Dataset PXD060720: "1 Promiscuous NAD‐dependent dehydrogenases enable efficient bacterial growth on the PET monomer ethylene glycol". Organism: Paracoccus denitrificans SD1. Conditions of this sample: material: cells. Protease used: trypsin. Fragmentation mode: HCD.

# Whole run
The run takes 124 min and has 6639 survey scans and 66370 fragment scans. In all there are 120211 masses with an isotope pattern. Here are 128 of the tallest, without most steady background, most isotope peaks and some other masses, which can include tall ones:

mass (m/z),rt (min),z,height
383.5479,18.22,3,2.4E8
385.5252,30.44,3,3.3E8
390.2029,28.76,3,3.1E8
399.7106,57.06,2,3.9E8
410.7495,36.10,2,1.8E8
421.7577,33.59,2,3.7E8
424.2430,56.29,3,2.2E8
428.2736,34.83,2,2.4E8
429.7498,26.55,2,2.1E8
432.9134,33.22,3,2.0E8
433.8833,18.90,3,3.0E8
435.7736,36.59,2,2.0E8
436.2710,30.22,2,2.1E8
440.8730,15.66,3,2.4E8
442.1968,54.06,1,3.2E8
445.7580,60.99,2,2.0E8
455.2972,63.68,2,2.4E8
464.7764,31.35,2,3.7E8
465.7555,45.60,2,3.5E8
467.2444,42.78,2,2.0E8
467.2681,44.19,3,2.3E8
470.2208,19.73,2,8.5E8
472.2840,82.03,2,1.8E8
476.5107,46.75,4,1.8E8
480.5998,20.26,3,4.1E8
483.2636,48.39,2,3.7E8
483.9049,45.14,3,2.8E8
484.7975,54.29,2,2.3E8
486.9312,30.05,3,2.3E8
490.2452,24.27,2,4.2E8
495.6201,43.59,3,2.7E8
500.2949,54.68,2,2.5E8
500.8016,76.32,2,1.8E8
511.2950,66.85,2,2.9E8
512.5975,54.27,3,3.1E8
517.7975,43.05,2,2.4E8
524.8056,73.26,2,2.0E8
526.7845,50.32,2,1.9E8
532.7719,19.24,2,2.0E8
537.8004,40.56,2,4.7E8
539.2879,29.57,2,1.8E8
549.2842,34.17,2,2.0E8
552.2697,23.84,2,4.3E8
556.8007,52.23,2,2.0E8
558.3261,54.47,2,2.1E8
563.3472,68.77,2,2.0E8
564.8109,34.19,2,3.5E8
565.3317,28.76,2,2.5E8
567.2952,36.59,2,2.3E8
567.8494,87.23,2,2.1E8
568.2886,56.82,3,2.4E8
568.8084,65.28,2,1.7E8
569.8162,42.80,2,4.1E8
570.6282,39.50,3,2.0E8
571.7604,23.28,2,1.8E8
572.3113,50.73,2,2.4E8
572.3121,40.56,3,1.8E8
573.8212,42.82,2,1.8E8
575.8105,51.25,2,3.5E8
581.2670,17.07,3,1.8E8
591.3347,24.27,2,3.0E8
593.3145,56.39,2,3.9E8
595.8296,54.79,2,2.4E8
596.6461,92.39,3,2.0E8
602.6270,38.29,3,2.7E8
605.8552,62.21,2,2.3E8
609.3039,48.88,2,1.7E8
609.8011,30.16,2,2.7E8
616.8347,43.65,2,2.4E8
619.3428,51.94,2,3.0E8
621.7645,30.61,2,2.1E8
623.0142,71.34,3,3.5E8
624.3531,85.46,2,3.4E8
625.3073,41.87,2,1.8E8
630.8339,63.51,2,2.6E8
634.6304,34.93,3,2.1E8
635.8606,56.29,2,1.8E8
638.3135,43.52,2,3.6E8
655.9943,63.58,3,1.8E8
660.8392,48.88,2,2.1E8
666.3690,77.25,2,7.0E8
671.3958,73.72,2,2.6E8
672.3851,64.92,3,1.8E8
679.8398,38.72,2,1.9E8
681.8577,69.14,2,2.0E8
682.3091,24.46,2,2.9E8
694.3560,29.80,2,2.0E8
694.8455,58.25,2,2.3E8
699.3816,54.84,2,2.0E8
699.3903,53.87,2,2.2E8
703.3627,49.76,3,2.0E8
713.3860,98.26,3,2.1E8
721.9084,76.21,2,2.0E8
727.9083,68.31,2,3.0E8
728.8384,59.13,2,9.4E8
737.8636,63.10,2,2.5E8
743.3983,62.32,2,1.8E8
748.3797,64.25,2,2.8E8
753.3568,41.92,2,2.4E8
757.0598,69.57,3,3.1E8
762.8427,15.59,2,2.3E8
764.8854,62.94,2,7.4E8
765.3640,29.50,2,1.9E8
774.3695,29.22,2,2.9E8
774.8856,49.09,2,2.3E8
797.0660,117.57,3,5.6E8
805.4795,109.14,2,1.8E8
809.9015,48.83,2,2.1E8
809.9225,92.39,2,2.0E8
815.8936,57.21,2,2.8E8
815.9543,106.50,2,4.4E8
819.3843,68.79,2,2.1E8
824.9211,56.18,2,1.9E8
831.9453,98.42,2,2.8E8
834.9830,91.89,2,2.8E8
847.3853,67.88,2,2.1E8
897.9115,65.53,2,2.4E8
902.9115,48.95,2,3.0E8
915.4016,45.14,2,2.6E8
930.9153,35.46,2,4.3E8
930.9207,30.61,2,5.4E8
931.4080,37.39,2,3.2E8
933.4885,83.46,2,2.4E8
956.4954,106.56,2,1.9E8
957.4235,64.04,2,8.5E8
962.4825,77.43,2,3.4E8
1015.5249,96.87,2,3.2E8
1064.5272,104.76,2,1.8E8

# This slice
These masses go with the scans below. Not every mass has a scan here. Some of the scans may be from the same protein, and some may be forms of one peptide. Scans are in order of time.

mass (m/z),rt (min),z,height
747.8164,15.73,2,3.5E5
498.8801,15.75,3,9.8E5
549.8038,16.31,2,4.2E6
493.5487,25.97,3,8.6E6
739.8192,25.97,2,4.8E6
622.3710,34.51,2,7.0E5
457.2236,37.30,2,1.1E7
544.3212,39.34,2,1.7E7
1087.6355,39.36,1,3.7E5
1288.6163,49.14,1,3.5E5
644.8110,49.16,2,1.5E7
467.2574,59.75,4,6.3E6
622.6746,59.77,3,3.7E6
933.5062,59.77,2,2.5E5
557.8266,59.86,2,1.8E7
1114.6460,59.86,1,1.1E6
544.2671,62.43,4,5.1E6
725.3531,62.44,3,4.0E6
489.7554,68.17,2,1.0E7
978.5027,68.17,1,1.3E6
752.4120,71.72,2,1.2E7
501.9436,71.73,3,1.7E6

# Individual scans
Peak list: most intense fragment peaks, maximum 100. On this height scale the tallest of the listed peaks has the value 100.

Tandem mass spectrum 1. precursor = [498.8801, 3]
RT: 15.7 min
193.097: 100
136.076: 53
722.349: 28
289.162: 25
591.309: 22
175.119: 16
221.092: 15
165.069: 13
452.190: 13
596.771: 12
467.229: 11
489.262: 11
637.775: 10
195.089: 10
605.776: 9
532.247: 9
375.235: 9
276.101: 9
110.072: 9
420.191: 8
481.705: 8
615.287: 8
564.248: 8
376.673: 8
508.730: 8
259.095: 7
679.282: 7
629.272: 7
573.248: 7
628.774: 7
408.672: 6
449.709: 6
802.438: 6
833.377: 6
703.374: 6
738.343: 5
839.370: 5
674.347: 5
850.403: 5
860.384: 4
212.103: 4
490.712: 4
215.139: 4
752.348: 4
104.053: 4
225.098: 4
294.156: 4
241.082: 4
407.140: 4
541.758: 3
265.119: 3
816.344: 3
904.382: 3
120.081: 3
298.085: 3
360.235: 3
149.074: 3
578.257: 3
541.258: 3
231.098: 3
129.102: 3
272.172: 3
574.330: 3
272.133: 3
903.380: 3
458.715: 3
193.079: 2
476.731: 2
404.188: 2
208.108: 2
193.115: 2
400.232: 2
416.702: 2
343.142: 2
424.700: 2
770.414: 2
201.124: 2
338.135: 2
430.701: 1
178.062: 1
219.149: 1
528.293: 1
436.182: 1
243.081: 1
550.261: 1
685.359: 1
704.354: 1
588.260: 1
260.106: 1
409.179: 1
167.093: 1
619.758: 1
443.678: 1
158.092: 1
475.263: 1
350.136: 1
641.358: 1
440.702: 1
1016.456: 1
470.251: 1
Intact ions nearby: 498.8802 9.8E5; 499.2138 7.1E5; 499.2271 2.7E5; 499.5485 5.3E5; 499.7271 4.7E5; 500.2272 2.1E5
Candidate: GYEELSHM[Oxidation]QDNR
Posterior probability: 99%
Matched peaks: {"104.053": "immonium M", "110.072": "immonium H", "136.076": "immonium Y", "158.092": "y1-NH3", "175.119": "y1", "193.097": "a2", "201.124": "internal-LS", "221.092": "b2", "225.098": "internal-SH", "272.133": "y2-NH3", "289.162": "y2", "350.136": "b3", "404.188": "y3", "420.191": "y7-CH4SO++", "443.678": "y7-NH3++", "452.190": "y7++", "476.731": "y8-CH4SO++", "508.730": "y8++", "532.247": "y4", "564.248": "y9-H2O++", "573.248": "y9++", "605.776": "y10-CH4SO++", "615.287": "y5-CH4SO", "628.774": "y10-H2O++", "629.272": "y10-H2O++ 13C", "637.775": "y10++", "816.344": "b7", "839.370": "y7-CH4SO", "903.380": "y7", "1016.456": "y8"}
Probably mixed in: M[Oxidation]QMTDTVR/2 at m/z 499.22, with b2 276.101, y3 375.235, b3 407.140, y5 591.309, y6 722.349, y7 850.403

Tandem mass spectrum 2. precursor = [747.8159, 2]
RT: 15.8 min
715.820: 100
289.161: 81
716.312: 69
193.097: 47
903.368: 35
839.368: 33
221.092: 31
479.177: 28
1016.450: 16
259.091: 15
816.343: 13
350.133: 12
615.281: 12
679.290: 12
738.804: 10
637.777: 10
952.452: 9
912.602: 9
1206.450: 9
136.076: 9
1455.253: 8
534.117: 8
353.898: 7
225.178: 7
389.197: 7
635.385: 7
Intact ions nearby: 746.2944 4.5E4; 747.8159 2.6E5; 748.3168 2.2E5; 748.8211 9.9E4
Same neutral mass as scan 1, at another charge and at about the same time. The peaks in common include scan 1's b2, b3, b7, y2, y7, y8 and y10++.
Candidate: GYEELSHM[Oxidation]QDNR
Posterior probability: 99%
Matched peaks: {"136.076": "immonium Y", "193.097": "a2", "221.092": "b2", "259.091": "internal-EE", "289.161": "y2", "350.133": "b3", "479.177": "b4", "615.281": "y5-CH4SO", "637.777": "y10++", "679.290": "b6", "715.820": "precursor-CH4SO++", "738.804": "precursor-H2O++", "816.343": "b7", "839.368": "y7-CH4SO", "903.368": "y7", "952.452": "y8-CH4SO", "1016.450": "y8", "1206.450": "b10"}

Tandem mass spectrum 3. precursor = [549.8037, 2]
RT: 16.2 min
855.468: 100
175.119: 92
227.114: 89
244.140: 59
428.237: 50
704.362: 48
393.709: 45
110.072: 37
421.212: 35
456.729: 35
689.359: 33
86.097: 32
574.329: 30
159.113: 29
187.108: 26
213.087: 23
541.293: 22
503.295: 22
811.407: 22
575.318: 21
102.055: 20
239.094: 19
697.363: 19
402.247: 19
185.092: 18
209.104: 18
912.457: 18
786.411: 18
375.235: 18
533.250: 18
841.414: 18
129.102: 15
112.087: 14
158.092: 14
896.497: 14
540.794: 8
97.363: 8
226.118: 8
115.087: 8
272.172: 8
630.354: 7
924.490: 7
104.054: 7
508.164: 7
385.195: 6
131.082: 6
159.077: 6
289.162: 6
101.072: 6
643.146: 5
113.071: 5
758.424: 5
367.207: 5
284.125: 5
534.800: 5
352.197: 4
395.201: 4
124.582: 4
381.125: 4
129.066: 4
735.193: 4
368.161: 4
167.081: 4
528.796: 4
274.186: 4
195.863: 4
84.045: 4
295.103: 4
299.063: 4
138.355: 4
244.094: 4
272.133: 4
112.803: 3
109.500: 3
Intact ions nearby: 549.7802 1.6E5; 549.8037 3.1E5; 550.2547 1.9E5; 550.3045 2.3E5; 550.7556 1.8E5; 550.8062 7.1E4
Candidate: SRPQVENLR
Posterior probability: 99%
Matched peaks: {"84.045": "immonium E-H2O", "86.097": "immonium L/I", "101.072": "immonium Q", "102.055": "immonium E", "112.087": "immonium R-NH3", "158.092": "y1-NH3", "175.119": "y1", "226.118": "internal-PQ", "227.114": "b2-NH3", "244.094": "internal-EN", "244.140": "b2", "402.247": "y3", "428.237": "y7++", "540.794": "precursor-H2O++", "541.293": "precursor-NH3++", "630.354": "y5", "697.363": "b6", "811.407": "b7", "855.468": "y7", "896.497": "a8", "924.490": "b8"}
Probably mixed in: SVAHEIEASR/2 at m/z 549.78, with b2 187.108, b4 395.201, y5 575.318, y6 704.362, y7 841.414, y8 912.457

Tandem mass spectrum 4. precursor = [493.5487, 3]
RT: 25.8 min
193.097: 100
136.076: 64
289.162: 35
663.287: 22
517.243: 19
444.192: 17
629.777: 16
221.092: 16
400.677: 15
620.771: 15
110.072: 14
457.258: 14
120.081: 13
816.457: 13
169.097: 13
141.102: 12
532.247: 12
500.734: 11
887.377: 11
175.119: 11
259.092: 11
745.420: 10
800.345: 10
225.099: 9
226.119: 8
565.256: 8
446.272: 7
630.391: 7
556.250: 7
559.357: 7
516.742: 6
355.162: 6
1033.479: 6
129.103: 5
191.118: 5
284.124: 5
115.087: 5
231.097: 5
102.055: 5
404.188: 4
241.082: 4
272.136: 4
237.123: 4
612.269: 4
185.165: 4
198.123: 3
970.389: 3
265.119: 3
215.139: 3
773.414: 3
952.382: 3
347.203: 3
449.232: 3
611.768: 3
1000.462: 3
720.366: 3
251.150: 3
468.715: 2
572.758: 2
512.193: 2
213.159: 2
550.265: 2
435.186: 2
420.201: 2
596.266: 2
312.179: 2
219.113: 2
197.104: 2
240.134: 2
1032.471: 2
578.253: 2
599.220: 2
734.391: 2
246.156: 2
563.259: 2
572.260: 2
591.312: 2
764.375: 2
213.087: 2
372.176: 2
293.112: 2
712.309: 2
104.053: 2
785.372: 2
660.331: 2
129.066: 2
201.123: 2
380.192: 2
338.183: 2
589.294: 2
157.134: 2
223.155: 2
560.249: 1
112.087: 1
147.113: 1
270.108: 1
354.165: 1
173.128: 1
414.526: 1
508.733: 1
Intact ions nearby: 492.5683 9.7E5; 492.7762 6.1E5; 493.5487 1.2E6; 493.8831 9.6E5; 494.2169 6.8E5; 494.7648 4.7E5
Compared with scan 2, this peptide measures about 15.99 Da lighter. Recurring here: scan 2's b2 and y2. Moved by the same mass, divided by the ion's charge: scan 2's y7 to 887.377, y8 to 1000.462, y10++ to 629.777.
Candidate: GYEELSHMQDNR
Posterior probability: 99%
Matched peaks: {"102.055": "immonium E", "104.053": "immonium M", "110.072": "immonium H", "112.087": "immonium R-NH3", "136.076": "immonium Y", "173.128": "internal-LS-CO", "175.119": "y1", "193.097": "a2", "197.104": "internal-SH-CO", "201.123": "internal-LS", "221.092": "b2", "225.099": "internal-SH", "231.097": "internal-EE-CO", "241.082": "internal-EE-H2O", "259.092": "internal-EE", "265.119": "internal-YE-CO", "272.136": "y2-NH3", "289.162": "y2", "293.112": "internal-YE", "338.183": "internal-LSH", "354.165": "internal-EEL-H2O", "372.176": "internal-EEL", "400.677": "y6++", "404.188": "y3", "435.186": "y7-H2O++", "444.192": "y7++", "500.734": "y8++", "512.193": "internal-HMQD", "532.247": "y4", "556.250": "y9-H2O++", "565.256": "y9++", "620.771": "y10-H2O++", "629.777": "y10++", "663.287": "y5", "800.345": "y6", "887.377": "y7", "1000.462": "y8"}

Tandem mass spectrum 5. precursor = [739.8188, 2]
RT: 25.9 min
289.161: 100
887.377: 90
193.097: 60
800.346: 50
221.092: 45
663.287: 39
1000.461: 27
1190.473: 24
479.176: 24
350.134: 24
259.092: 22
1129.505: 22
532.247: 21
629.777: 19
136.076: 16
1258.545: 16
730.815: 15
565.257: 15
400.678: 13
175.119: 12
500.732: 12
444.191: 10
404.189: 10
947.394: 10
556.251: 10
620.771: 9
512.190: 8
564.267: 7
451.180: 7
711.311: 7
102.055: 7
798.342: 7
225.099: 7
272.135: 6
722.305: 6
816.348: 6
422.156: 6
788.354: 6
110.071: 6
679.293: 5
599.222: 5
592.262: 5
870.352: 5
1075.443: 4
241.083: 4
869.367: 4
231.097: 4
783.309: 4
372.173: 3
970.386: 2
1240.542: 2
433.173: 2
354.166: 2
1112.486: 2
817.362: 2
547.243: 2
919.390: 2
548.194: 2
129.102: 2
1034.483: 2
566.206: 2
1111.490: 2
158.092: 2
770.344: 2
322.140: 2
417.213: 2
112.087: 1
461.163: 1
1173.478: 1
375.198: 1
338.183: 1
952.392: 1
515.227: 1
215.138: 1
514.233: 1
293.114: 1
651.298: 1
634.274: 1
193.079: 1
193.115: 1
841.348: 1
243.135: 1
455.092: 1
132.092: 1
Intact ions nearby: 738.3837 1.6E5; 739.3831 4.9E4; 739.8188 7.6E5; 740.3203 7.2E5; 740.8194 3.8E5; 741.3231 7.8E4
The same neutral mass as scan 4, at another charge and at about the same time. The peaks in common include that scan's y6, y6++, y7, y7++, y8, y8++, y9++ and y10++.
Candidate: GYEELSHMQDNR
Posterior probability: 99%
Matched peaks: {"102.055": "immonium E", "110.071": "immonium H", "112.087": "immonium R-NH3", "136.076": "immonium Y", "158.092": "y1-NH3", "175.119": "y1", "193.097": "a2", "215.138": "internal-EL-CO", "221.092": "b2", "225.099": "internal-SH", "231.097": "internal-EE-CO", "241.083": "internal-EE-H2O", "243.135": "internal-EL", "259.092": "internal-EE", "272.135": "y2-NH3", "289.161": "y2", "293.114": "internal-YE", "322.140": "a3", "338.183": "internal-LSH", "350.134": "b3", "400.678": "y6++", "404.189": "y3", "422.156": "internal-YEE", "444.191": "y7++", "451.180": "a4", "461.163": "b4-H2O", "479.176": "b4", "500.732": "y8++", "512.190": "internal-HMQD", "514.233": "y4-H2O", "532.247": "y4", "556.251": "y9-H2O++", "564.267": "a5", "565.257": "y9++", "592.262": "b5", "620.771": "y10-H2O++", "629.777": "y10++", "651.298": "a6", "663.287": "y5", "679.293": "b6", "711.311": "y11++", "730.815": "precursor-H2O++", "788.354": "a7", "798.342": "b7-H2O", "800.346": "y6", "816.348": "b7", "869.367": "y7-H2O", "870.352": "y7-NH3", "887.377": "y7", "947.394": "b8", "1000.461": "y8", "1075.443": "b9", "1111.490": "y9-H2O", "1112.486": "y9-NH3", "1129.505": "y9", "1190.473": "b10", "1240.542": "y10-H2O", "1258.545": "y10"}

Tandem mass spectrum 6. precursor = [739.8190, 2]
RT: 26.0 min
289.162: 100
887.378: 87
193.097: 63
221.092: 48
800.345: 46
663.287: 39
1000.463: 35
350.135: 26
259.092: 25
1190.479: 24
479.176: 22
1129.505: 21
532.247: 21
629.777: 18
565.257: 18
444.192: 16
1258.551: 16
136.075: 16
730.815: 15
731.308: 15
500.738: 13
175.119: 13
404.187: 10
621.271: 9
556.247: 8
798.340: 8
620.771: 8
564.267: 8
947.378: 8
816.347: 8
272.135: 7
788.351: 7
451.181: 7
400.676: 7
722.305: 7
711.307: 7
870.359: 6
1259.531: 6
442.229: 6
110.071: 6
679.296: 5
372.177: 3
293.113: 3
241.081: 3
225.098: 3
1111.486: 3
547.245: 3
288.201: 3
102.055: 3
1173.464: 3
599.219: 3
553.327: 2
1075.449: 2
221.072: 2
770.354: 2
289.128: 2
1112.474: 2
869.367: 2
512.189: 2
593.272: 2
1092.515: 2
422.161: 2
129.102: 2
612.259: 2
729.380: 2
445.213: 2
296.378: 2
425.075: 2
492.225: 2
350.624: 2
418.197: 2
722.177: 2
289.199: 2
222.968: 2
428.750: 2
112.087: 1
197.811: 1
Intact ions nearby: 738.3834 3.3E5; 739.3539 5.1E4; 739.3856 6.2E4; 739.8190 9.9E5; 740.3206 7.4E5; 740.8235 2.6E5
Same precursor as scan 5 and at about the same time. Recurring here: scan 5's y7++, y8, y8++, y9, y9++, y10, y10++ and y11++.
Candidate: GYEELSHMQDNR
Posterior probability: 99%
Matched peaks: {"102.055": "immonium E", "110.071": "immonium H", "112.087": "immonium R-NH3", "136.075": "immonium Y", "175.119": "y1", "193.097": "a2", "221.092": "b2", "225.098": "internal-SH", "241.081": "internal-EE-H2O", "259.092": "internal-EE", "272.135": "y2-NH3", "289.162": "y2", "293.113": "internal-YE", "350.135": "b3", "372.177": "internal-EEL", "400.676": "y6++", "404.187": "y3", "444.192": "y7++", "451.181": "a4", "479.176": "b4", "492.225": "y8-NH3++", "500.738": "y8++", "512.189": "internal-HMQD", "532.247": "y4", "556.247": "y9-H2O++", "565.257": "y9++", "620.771": "y10-H2O++", "621.271": "y10-H2O++ 13C", "629.777": "y10++", "663.287": "y5", "679.296": "b6", "711.307": "y11++", "730.815": "precursor-H2O++", "731.308": "precursor-NH3++", "788.351": "a7", "798.340": "b7-H2O", "800.345": "y6", "816.347": "b7", "869.367": "y7-H2O", "870.359": "y7-NH3", "887.378": "y7", "1000.463": "y8", "1075.449": "b9", "1111.486": "y9-H2O", "1112.474": "y9-NH3", "1129.505": "y9", "1190.479": "b10", "1258.551": "y10"}

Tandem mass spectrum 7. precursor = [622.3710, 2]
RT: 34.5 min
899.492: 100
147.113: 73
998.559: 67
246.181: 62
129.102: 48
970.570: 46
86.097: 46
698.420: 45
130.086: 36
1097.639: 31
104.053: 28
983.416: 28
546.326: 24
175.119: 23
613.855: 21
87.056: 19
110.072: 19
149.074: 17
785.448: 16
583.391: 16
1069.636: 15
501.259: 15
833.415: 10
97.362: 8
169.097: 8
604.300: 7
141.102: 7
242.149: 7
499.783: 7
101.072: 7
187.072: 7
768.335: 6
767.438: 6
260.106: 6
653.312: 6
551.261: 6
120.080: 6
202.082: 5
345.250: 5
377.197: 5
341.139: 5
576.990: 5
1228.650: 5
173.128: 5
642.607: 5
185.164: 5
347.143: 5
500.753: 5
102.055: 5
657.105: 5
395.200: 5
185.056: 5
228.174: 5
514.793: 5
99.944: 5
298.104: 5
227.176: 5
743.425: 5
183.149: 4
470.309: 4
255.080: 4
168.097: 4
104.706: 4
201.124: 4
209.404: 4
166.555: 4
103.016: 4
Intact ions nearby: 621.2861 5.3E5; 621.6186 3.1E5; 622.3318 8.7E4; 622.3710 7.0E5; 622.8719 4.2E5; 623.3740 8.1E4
Candidate: RIVTIDSNVVK
Posterior probability: 99%
Matched peaks: {"86.097": "immonium L/I", "87.056": "immonium N", "129.102": "y1-H2O", "130.086": "y1-NH3", "147.113": "y1", "173.128": "internal-VT-CO", "201.124": "internal-VT", "202.082": "internal-SN", "246.181": "y2", "345.250": "y3", "470.309": "b4", "499.783": "b9++", "546.326": "y5", "583.391": "b5", "613.855": "precursor-NH3++", "698.420": "b6", "767.438": "b7-H2O", "785.448": "b7", "899.492": "b8", "970.570": "a9", "998.559": "b9", "1069.636": "y10-H2O", "1097.639": "b10"}

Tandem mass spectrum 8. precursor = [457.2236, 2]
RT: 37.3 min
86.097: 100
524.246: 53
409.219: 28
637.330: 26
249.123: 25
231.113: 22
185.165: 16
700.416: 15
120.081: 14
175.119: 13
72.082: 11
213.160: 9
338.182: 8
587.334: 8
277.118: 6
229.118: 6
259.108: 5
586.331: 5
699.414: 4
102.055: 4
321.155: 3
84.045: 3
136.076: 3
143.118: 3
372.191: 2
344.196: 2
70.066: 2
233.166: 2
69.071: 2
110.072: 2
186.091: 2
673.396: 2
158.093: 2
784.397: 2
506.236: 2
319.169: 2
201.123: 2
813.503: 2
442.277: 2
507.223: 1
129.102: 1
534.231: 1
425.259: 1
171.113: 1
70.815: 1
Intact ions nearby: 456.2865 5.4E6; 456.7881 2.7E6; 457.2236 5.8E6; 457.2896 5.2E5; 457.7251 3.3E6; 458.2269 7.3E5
Candidate: EFIDAYR
Posterior probability: 99%
Matched peaks: {"84.045": "immonium E-H2O", "86.097": "immonium L/I", "102.055": "a1", "120.081": "immonium F", "136.076": "immonium Y", "158.093": "y1-NH3", "175.119": "y1", "201.123": "internal-ID-CO", "229.118": "internal-ID", "249.123": "a2", "259.108": "b2-H2O", "277.118": "b2", "319.169": "y5++", "321.155": "y2-NH3", "338.182": "y2", "372.191": "b3-H2O", "409.219": "y3", "506.236": "y4-H2O", "507.223": "y4-NH3", "524.246": "y4", "637.330": "y5", "784.397": "y6"}

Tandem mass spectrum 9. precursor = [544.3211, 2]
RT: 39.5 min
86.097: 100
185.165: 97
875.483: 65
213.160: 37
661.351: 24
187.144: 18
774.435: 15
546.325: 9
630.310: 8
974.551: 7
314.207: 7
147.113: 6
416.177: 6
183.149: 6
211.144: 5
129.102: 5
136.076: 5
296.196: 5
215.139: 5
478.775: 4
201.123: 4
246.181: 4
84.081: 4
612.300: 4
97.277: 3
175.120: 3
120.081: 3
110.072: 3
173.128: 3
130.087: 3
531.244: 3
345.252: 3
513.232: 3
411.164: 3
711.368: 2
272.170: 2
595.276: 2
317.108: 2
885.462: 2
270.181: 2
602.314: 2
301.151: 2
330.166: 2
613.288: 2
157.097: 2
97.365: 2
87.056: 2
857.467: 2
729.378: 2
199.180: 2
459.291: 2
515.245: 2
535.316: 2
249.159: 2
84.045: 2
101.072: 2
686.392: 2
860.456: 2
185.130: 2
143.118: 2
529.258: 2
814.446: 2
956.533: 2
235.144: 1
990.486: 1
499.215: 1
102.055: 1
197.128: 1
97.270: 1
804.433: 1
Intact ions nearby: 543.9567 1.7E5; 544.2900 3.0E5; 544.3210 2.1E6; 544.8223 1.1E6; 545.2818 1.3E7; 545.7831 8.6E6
Relative to scan 7, the neutral mass is about 156.10 Da lighter. Shared peaks include scan 7's y1, y2, y3 and y5. Moved by the same mass: scan 7's b4 to 314.207 (b3 here).
Candidate: IVTIDSNVVK
Posterior probability: 99%
Matched peaks: {"84.081": "immonium K-NH3", "86.097": "immonium L/I", "87.056": "immonium N", "129.102": "y1-H2O", "130.087": "y1-NH3", "147.113": "y1", "173.128": "internal-VT-CO", "185.165": "a2", "187.144": "internal-TI-CO", "197.128": "internal-TI-H2O", "201.123": "internal-VT", "213.160": "b2", "215.139": "internal-TI", "246.181": "y2", "296.196": "b3-H2O", "301.151": "internal-SNV", "314.207": "b3", "317.108": "internal-DSN", "330.166": "internal-TID", "345.252": "y3", "416.177": "internal-DSNV", "459.291": "y4", "478.775": "y9-H2O++", "535.316": "precursor-H2O++", "546.325": "y5", "661.351": "y6", "774.435": "y7", "857.467": "y8-H2O", "875.483": "y8", "956.533": "y9-H2O", "974.551": "y9"}

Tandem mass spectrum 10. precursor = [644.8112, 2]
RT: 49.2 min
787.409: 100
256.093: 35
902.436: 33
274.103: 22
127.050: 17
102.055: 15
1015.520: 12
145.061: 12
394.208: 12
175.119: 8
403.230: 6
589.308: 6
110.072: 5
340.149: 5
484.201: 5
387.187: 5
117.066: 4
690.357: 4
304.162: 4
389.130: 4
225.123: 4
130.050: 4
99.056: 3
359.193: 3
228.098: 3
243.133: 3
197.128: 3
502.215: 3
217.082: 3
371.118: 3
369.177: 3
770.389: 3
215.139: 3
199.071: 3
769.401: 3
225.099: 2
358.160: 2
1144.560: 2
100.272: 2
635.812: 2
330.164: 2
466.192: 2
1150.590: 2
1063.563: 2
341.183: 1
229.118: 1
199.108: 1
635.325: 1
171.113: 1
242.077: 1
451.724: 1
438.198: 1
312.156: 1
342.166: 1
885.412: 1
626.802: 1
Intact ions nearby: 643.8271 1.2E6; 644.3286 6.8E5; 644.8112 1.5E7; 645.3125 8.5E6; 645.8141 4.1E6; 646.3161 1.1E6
Candidate: GSELDPTWVER
Posterior probability: 99%
Matched peaks: {"102.055": "immonium E", "117.066": "a2", "127.050": "b2-H2O", "145.061": "b2", "171.113": "internal-PT-CO", "175.119": "y1", "199.071": "internal-SE-H2O", "199.108": "internal-PT", "215.139": "internal-EL-CO", "217.082": "internal-SE", "225.123": "internal-EL-H2O", "229.118": "internal-LD", "243.133": "internal-EL", "256.093": "b3-H2O", "274.103": "b3", "304.162": "y2", "312.156": "internal-SEL-H2O", "330.164": "internal-SEL", "340.149": "internal-ELD-H2O", "358.160": "internal-ELD", "359.193": "a4", "369.177": "b4-H2O", "387.187": "b4", "394.208": "y6++", "403.230": "y3", "451.724": "y7++", "484.201": "b5-H2O", "502.215": "b5", "589.308": "y4", "635.812": "precursor-H2O++", "690.357": "y5", "769.401": "y6-H2O", "770.389": "y6-NH3", "787.409": "y6", "885.412": "y7-NH3", "902.436": "y7", "1015.520": "y8", "1144.560": "y9"}

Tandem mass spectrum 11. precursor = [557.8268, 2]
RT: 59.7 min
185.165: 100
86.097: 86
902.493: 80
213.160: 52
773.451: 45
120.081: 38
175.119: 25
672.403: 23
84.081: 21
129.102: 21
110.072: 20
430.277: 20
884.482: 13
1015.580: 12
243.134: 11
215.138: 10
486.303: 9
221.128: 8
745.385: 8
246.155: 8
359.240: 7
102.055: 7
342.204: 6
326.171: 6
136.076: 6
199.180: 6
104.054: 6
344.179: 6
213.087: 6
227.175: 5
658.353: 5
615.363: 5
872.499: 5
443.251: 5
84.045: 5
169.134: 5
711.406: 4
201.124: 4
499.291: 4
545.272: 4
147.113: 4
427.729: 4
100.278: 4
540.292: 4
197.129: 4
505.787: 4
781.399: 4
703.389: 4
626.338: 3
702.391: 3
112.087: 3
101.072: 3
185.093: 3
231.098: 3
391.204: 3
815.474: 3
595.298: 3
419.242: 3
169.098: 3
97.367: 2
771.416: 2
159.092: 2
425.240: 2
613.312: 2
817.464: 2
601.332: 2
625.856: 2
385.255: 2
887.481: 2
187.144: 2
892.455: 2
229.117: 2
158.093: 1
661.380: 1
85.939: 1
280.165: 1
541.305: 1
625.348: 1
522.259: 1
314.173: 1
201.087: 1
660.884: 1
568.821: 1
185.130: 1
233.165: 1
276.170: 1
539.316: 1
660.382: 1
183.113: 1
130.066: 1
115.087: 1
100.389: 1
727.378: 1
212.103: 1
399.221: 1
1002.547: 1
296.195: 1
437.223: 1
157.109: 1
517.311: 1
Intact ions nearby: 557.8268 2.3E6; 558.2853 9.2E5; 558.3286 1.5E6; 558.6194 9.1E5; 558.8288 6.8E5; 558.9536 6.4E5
Candidate: VLETLEAIAR
Posterior probability: 99%
Matched peaks: {"84.045": "immonium E-H2O", "86.097": "immonium L/I", "102.055": "immonium E", "112.087": "immonium R-NH3", "157.109": "y1-H2O", "158.093": "y1-NH3", "175.119": "y1", "185.130": "internal-AI", "185.165": "a2", "187.144": "internal-TL-CO", "197.129": "internal-TL-H2O", "201.087": "internal-EA", "213.087": "internal-ET-H2O", "213.160": "b2", "215.138": "internal-TL", "231.098": "internal-ET", "243.134": "internal-LE", "246.155": "y2", "280.165": "y5++", "314.173": "internal-LEA", "326.171": "internal-LET-H2O", "342.204": "b3", "344.179": "internal-LET", "359.240": "y3", "425.240": "b4-H2O", "430.277": "y4", "443.251": "b4", "499.291": "y9-H2O++", "541.305": "y5-H2O", "672.403": "y6", "773.451": "y7", "884.482": "y8-H2O", "902.493": "y8", "1015.580": "y9"}

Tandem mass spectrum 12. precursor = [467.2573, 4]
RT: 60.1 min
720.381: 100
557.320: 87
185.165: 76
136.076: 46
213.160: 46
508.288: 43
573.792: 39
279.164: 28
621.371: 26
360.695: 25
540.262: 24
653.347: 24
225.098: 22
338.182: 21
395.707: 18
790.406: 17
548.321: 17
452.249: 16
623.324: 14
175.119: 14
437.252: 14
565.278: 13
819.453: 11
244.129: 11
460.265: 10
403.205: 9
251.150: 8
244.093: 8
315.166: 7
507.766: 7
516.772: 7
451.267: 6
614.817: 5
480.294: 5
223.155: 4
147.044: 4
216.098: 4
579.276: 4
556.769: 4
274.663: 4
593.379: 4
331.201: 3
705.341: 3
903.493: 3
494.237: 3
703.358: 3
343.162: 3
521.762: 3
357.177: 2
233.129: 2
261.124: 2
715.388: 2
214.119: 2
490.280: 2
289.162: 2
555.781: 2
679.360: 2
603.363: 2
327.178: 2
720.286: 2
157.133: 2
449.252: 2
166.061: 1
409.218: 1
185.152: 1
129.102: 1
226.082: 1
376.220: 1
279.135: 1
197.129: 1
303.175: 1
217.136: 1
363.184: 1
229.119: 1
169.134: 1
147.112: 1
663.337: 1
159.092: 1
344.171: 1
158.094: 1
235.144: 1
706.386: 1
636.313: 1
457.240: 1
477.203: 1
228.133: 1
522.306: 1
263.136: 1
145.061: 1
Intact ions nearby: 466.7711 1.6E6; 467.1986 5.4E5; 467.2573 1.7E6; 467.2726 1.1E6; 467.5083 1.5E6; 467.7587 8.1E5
Candidate: SHIVALVNELHLHNNR
Posterior probability: 99%
Matched peaks: {"158.094": "y1-NH3", "175.119": "y1", "225.098": "b2", "289.162": "y2", "327.178": "y5++", "338.182": "b3", "343.162": "internal-VNE", "357.177": "internal-NEL", "395.707": "y6++", "403.205": "y3", "437.252": "b4", "452.249": "y7++", "480.294": "a5", "490.280": "b5-H2O", "494.237": "internal-NELH", "507.766": "y8-H2O++", "508.288": "b5", "516.772": "y8++", "540.262": "y4", "565.278": "y9-NH3++", "573.792": "y9++", "593.379": "a6", "603.363": "b6-H2O", "614.817": "y10-NH3++", "621.371": "b6", "623.324": "y10++", "653.347": "y5", "706.386": "y12-H2O++", "715.388": "y12++", "790.406": "y6", "903.493": "y7"}

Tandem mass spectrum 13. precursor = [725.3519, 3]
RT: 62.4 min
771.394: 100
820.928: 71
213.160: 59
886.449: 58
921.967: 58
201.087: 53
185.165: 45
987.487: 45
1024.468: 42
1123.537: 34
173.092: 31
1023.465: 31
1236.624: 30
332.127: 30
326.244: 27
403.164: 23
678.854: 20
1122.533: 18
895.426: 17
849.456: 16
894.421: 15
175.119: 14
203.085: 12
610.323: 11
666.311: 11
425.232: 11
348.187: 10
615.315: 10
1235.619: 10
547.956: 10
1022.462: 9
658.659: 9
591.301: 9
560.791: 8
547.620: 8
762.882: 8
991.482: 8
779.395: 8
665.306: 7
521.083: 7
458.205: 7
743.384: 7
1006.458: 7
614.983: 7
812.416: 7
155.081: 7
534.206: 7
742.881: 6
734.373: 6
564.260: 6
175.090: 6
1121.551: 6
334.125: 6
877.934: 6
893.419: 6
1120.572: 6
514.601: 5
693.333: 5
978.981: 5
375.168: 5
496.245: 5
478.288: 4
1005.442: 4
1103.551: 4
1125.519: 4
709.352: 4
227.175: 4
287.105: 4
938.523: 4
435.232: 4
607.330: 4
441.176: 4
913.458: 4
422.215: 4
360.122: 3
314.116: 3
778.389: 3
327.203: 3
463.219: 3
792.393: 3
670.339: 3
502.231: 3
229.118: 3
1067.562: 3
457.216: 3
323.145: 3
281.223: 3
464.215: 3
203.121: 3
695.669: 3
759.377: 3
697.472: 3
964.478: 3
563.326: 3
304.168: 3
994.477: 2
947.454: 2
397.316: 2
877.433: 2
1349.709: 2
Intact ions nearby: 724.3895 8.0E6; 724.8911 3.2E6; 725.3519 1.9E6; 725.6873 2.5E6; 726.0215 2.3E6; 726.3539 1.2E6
Candidate: AEMAMVGQHVGVDIEEFRR
Posterior probability: 99%
Matched peaks: {"173.092": "a2", "175.090": "internal-MA-CO", "175.119": "y1", "201.087": "b2", "203.085": "internal-MA", "229.118": "internal-DI", "304.168": "y4++", "314.116": "b3-H2O", "323.145": "internal-GQH", "332.127": "b3", "334.125": "internal-MAM", "375.168": "a4", "403.164": "b4", "422.215": "internal-VGQH", "425.232": "y6++", "478.288": "y3", "534.206": "b5", "560.791": "y9++", "607.330": "y4", "610.323": "y10++", "614.983": "y16+++", "615.315": "y16+++ 13C", "658.659": "y17+++", "670.339": "y11-NH3++", "678.854": "y11++", "734.373": "y12-NH3++", "742.881": "y12++", "743.384": "y12++ 13C", "762.882": "y13-NH3++", "771.394": "y13++", "812.416": "y14-NH3++", "820.928": "y14++", "849.456": "y6", "877.934": "y15-NH3++", "886.449": "y15++", "913.458": "y16-NH3++", "921.967": "y16++", "947.454": "y7-NH3", "964.478": "y7", "978.981": "y17-NH3++", "987.487": "y17++", "1103.551": "y9-NH3", "1120.572": "y9"}
Probably mixed in: VLLVEDLTTDGGSK/2 at m/z 723.89, with b2 213.160, b3 326.244, y4 348.187, y6 564.260, y7 665.306, y8 778.389, y9 893.419, y10 1022.462

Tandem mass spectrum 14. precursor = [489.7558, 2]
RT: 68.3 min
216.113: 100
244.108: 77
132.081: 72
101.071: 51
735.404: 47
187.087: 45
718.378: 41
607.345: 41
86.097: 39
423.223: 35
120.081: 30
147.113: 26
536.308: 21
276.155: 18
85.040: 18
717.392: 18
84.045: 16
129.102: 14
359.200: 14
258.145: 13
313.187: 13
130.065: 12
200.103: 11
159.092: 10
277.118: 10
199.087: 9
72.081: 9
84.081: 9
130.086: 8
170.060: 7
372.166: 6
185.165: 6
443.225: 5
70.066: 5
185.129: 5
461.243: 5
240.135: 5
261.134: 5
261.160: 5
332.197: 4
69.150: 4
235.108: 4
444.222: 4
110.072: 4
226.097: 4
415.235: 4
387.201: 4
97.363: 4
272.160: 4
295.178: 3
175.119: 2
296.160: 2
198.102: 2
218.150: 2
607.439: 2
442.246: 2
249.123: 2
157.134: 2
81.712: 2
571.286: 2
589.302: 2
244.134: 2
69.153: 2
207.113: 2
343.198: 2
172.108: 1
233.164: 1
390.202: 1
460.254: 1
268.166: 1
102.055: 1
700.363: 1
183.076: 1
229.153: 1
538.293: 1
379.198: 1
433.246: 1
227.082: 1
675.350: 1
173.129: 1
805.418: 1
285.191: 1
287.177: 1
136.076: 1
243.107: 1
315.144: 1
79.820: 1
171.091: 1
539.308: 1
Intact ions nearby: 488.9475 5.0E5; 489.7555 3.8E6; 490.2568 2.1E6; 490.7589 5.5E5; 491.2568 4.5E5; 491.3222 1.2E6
Candidate: GWQALFEK
Posterior probability: 99%
Matched peaks: {"84.045": "immonium E-H2O", "84.081": "immonium K-NH3", "86.097": "immonium L/I", "101.071": "immonium Q", "102.055": "immonium E", "120.081": "immonium F", "129.102": "y1-H2O", "130.086": "y1-NH3", "147.113": "y1", "157.134": "internal-AL-CO", "159.092": "immonium W", "172.108": "internal-QA-CO", "185.129": "internal-AL", "200.103": "internal-QA", "216.113": "a2", "226.097": "b2-H2O", "233.164": "internal-LF-CO", "244.108": "b2", "249.123": "internal-FE-CO", "258.145": "y2-H2O", "261.160": "internal-LF", "276.155": "y2", "277.118": "internal-FE", "313.187": "internal-QAL", "315.144": "internal-WQ", "332.197": "internal-ALF", "359.200": "y6-H2O++", "372.166": "b3", "390.202": "internal-LFE", "423.223": "y3", "460.254": "internal-QALF", "461.243": "y7++", "536.308": "y4", "607.345": "y5", "717.392": "y6-H2O", "718.378": "y6-NH3", "735.404": "y6"}

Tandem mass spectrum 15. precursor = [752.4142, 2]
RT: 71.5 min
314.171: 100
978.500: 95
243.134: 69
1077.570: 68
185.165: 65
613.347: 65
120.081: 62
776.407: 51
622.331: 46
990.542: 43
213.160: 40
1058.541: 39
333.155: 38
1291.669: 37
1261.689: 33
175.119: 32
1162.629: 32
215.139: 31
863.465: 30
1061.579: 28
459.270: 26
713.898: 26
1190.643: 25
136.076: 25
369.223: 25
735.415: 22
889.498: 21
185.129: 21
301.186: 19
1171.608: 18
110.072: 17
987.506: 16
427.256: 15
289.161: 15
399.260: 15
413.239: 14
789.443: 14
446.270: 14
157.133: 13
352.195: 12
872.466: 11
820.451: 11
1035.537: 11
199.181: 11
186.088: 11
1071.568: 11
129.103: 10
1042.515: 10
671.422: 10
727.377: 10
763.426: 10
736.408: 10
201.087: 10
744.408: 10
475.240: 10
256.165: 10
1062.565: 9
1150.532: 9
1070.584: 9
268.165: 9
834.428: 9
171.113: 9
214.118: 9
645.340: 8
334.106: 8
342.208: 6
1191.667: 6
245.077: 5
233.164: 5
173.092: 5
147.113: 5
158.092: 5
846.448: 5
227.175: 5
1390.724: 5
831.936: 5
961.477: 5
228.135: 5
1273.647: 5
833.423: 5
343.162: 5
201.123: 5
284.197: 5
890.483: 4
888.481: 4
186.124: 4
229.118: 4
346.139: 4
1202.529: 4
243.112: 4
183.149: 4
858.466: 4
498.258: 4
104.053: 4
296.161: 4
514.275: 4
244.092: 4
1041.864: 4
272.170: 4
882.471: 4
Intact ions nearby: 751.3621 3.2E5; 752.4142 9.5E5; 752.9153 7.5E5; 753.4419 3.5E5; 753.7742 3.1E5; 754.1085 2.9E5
Candidate: IEALVDQIYGINR
Posterior probability: 50%
Alternatives: IEALVDQLYGINR (prob. 50%)
The I/L forms fit the peaks equally well.
Matched peaks, taking the likeliest candidate: {"136.076": "immonium Y", "158.092": "y1-NH3", "175.119": "y1", "215.139": "a2", "243.134": "b2", "284.197": "internal-ALV", "289.161": "y2", "296.161": "b3-H2O", "314.171": "b3", "343.162": "internal-VDQ", "399.260": "a4", "413.239": "internal-EALV", "427.256": "b4", "459.270": "y4", "622.331": "y5", "735.415": "y6", "846.448": "y7-NH3", "863.465": "y7", "961.477": "y8-NH3", "978.500": "y8", "1077.570": "y9", "1190.643": "y10", "1261.689": "y11", "1390.724": "y12"}

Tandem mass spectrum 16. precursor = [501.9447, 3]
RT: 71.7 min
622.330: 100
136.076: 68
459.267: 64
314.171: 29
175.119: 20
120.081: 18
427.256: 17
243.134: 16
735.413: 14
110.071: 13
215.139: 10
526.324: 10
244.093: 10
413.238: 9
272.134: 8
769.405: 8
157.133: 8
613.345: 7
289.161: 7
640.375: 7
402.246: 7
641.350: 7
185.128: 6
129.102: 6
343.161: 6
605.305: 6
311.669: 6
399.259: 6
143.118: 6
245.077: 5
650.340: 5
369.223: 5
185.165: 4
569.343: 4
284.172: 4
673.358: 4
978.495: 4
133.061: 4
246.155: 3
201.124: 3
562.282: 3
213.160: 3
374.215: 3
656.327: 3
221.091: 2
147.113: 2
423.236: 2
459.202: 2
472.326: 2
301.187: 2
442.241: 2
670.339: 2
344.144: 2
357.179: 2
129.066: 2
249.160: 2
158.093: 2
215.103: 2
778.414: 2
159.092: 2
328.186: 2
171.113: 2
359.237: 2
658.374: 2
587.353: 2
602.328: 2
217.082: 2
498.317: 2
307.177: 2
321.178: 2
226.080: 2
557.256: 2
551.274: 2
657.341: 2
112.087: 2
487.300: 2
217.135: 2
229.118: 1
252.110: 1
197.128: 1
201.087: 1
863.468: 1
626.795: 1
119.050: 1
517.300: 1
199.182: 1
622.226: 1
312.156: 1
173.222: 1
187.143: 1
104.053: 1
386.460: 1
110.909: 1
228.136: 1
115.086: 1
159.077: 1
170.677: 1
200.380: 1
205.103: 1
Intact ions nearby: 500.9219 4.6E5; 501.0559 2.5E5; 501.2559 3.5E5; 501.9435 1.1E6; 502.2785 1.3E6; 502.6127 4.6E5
Candidate: IEALVDQIYGINR
Posterior probability: 50%
Alternatives: IEALVDQLYGINR (prob. 50%)
The I/L forms fit the peaks equally well.
Matched peaks, taking the likeliest candidate: {"112.087": "immonium R-NH3", "136.076": "immonium Y", "143.118": "internal-GI-CO", "157.133": "internal-AL-CO", "158.093": "y1-NH3", "171.113": "internal-GI", "175.119": "y1", "185.128": "internal-AL", "185.165": "internal-LV-CO", "201.087": "internal-EA", "213.160": "internal-LV", "215.103": "internal-VD", "215.139": "a2", "221.091": "internal-YG", "228.136": "internal-IN", "243.134": "b2", "244.093": "internal-DQ", "272.134": "y2-NH3", "289.161": "y2", "311.669": "y5++", "314.171": "b3", "328.186": "internal-LVD", "343.161": "internal-VDQ", "357.179": "internal-DQI", "399.259": "a4", "402.246": "y3", "413.238": "internal-EALV", "427.256": "b4", "442.241": "y4-NH3", "459.267": "y4", "526.324": "b5", "605.305": "y5-NH3", "622.330": "y5", "641.350": "b6", "735.413": "y6", "769.405": "b7", "863.468": "y7", "978.495": "y8"}

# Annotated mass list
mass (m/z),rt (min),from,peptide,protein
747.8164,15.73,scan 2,GYEELSHM[Oxidation]QDNR,rpoD
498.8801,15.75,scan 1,GYEELSHM[Oxidation]QDNR,rpoD
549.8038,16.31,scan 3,SRPQVENLR,rpoD
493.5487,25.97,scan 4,GYEELSHMQDNR,rpoD
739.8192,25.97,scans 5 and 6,GYEELSHMQDNR,rpoD
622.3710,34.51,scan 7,RIVTIDSNVVK,rpoD
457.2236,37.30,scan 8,EFIDAYR,rpoD
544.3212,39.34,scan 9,IVTIDSNVVK,rpoD
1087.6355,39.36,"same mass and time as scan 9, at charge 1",IVTIDSNVVK,rpoD
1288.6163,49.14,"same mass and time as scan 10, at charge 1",GSELDPTWVER,rpoD
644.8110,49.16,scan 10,GSELDPTWVER,rpoD
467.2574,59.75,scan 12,SHIVALVNELHLHNNR,rpoD
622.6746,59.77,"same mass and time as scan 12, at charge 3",SHIVALVNELHLHNNR,rpoD
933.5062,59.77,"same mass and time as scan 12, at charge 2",SHIVALVNELHLHNNR,rpoD
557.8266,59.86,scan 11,VLETLEAIAR,rpoD
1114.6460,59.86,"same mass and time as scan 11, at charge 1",VLETLEAIAR,rpoD
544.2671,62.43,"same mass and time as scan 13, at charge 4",AEMAMVGQHVGVDIEEFRR,rpoD
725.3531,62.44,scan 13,AEMAMVGQHVGVDIEEFRR,rpoD
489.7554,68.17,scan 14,GWQALFEK,rpoD
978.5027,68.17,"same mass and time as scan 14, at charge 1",GWQALFEK,rpoD
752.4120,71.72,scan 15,IEALVDQIYGINR (I or L uncertain),rpoD
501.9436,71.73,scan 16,IEALVDQIYGINR (I or L uncertain),rpoD

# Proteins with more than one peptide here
- Scans 1, 2, 3, 4, 5, 6, 7, 8, 9, 10, 11, 12, 13, 14, 15 and 16: 11 peptides of RNA polymerase sigma factor RpoD (rpoD, A1B9E4). These scans cover residues 256-277, 301-340, 351-368 and 376-411 of its 664 residues.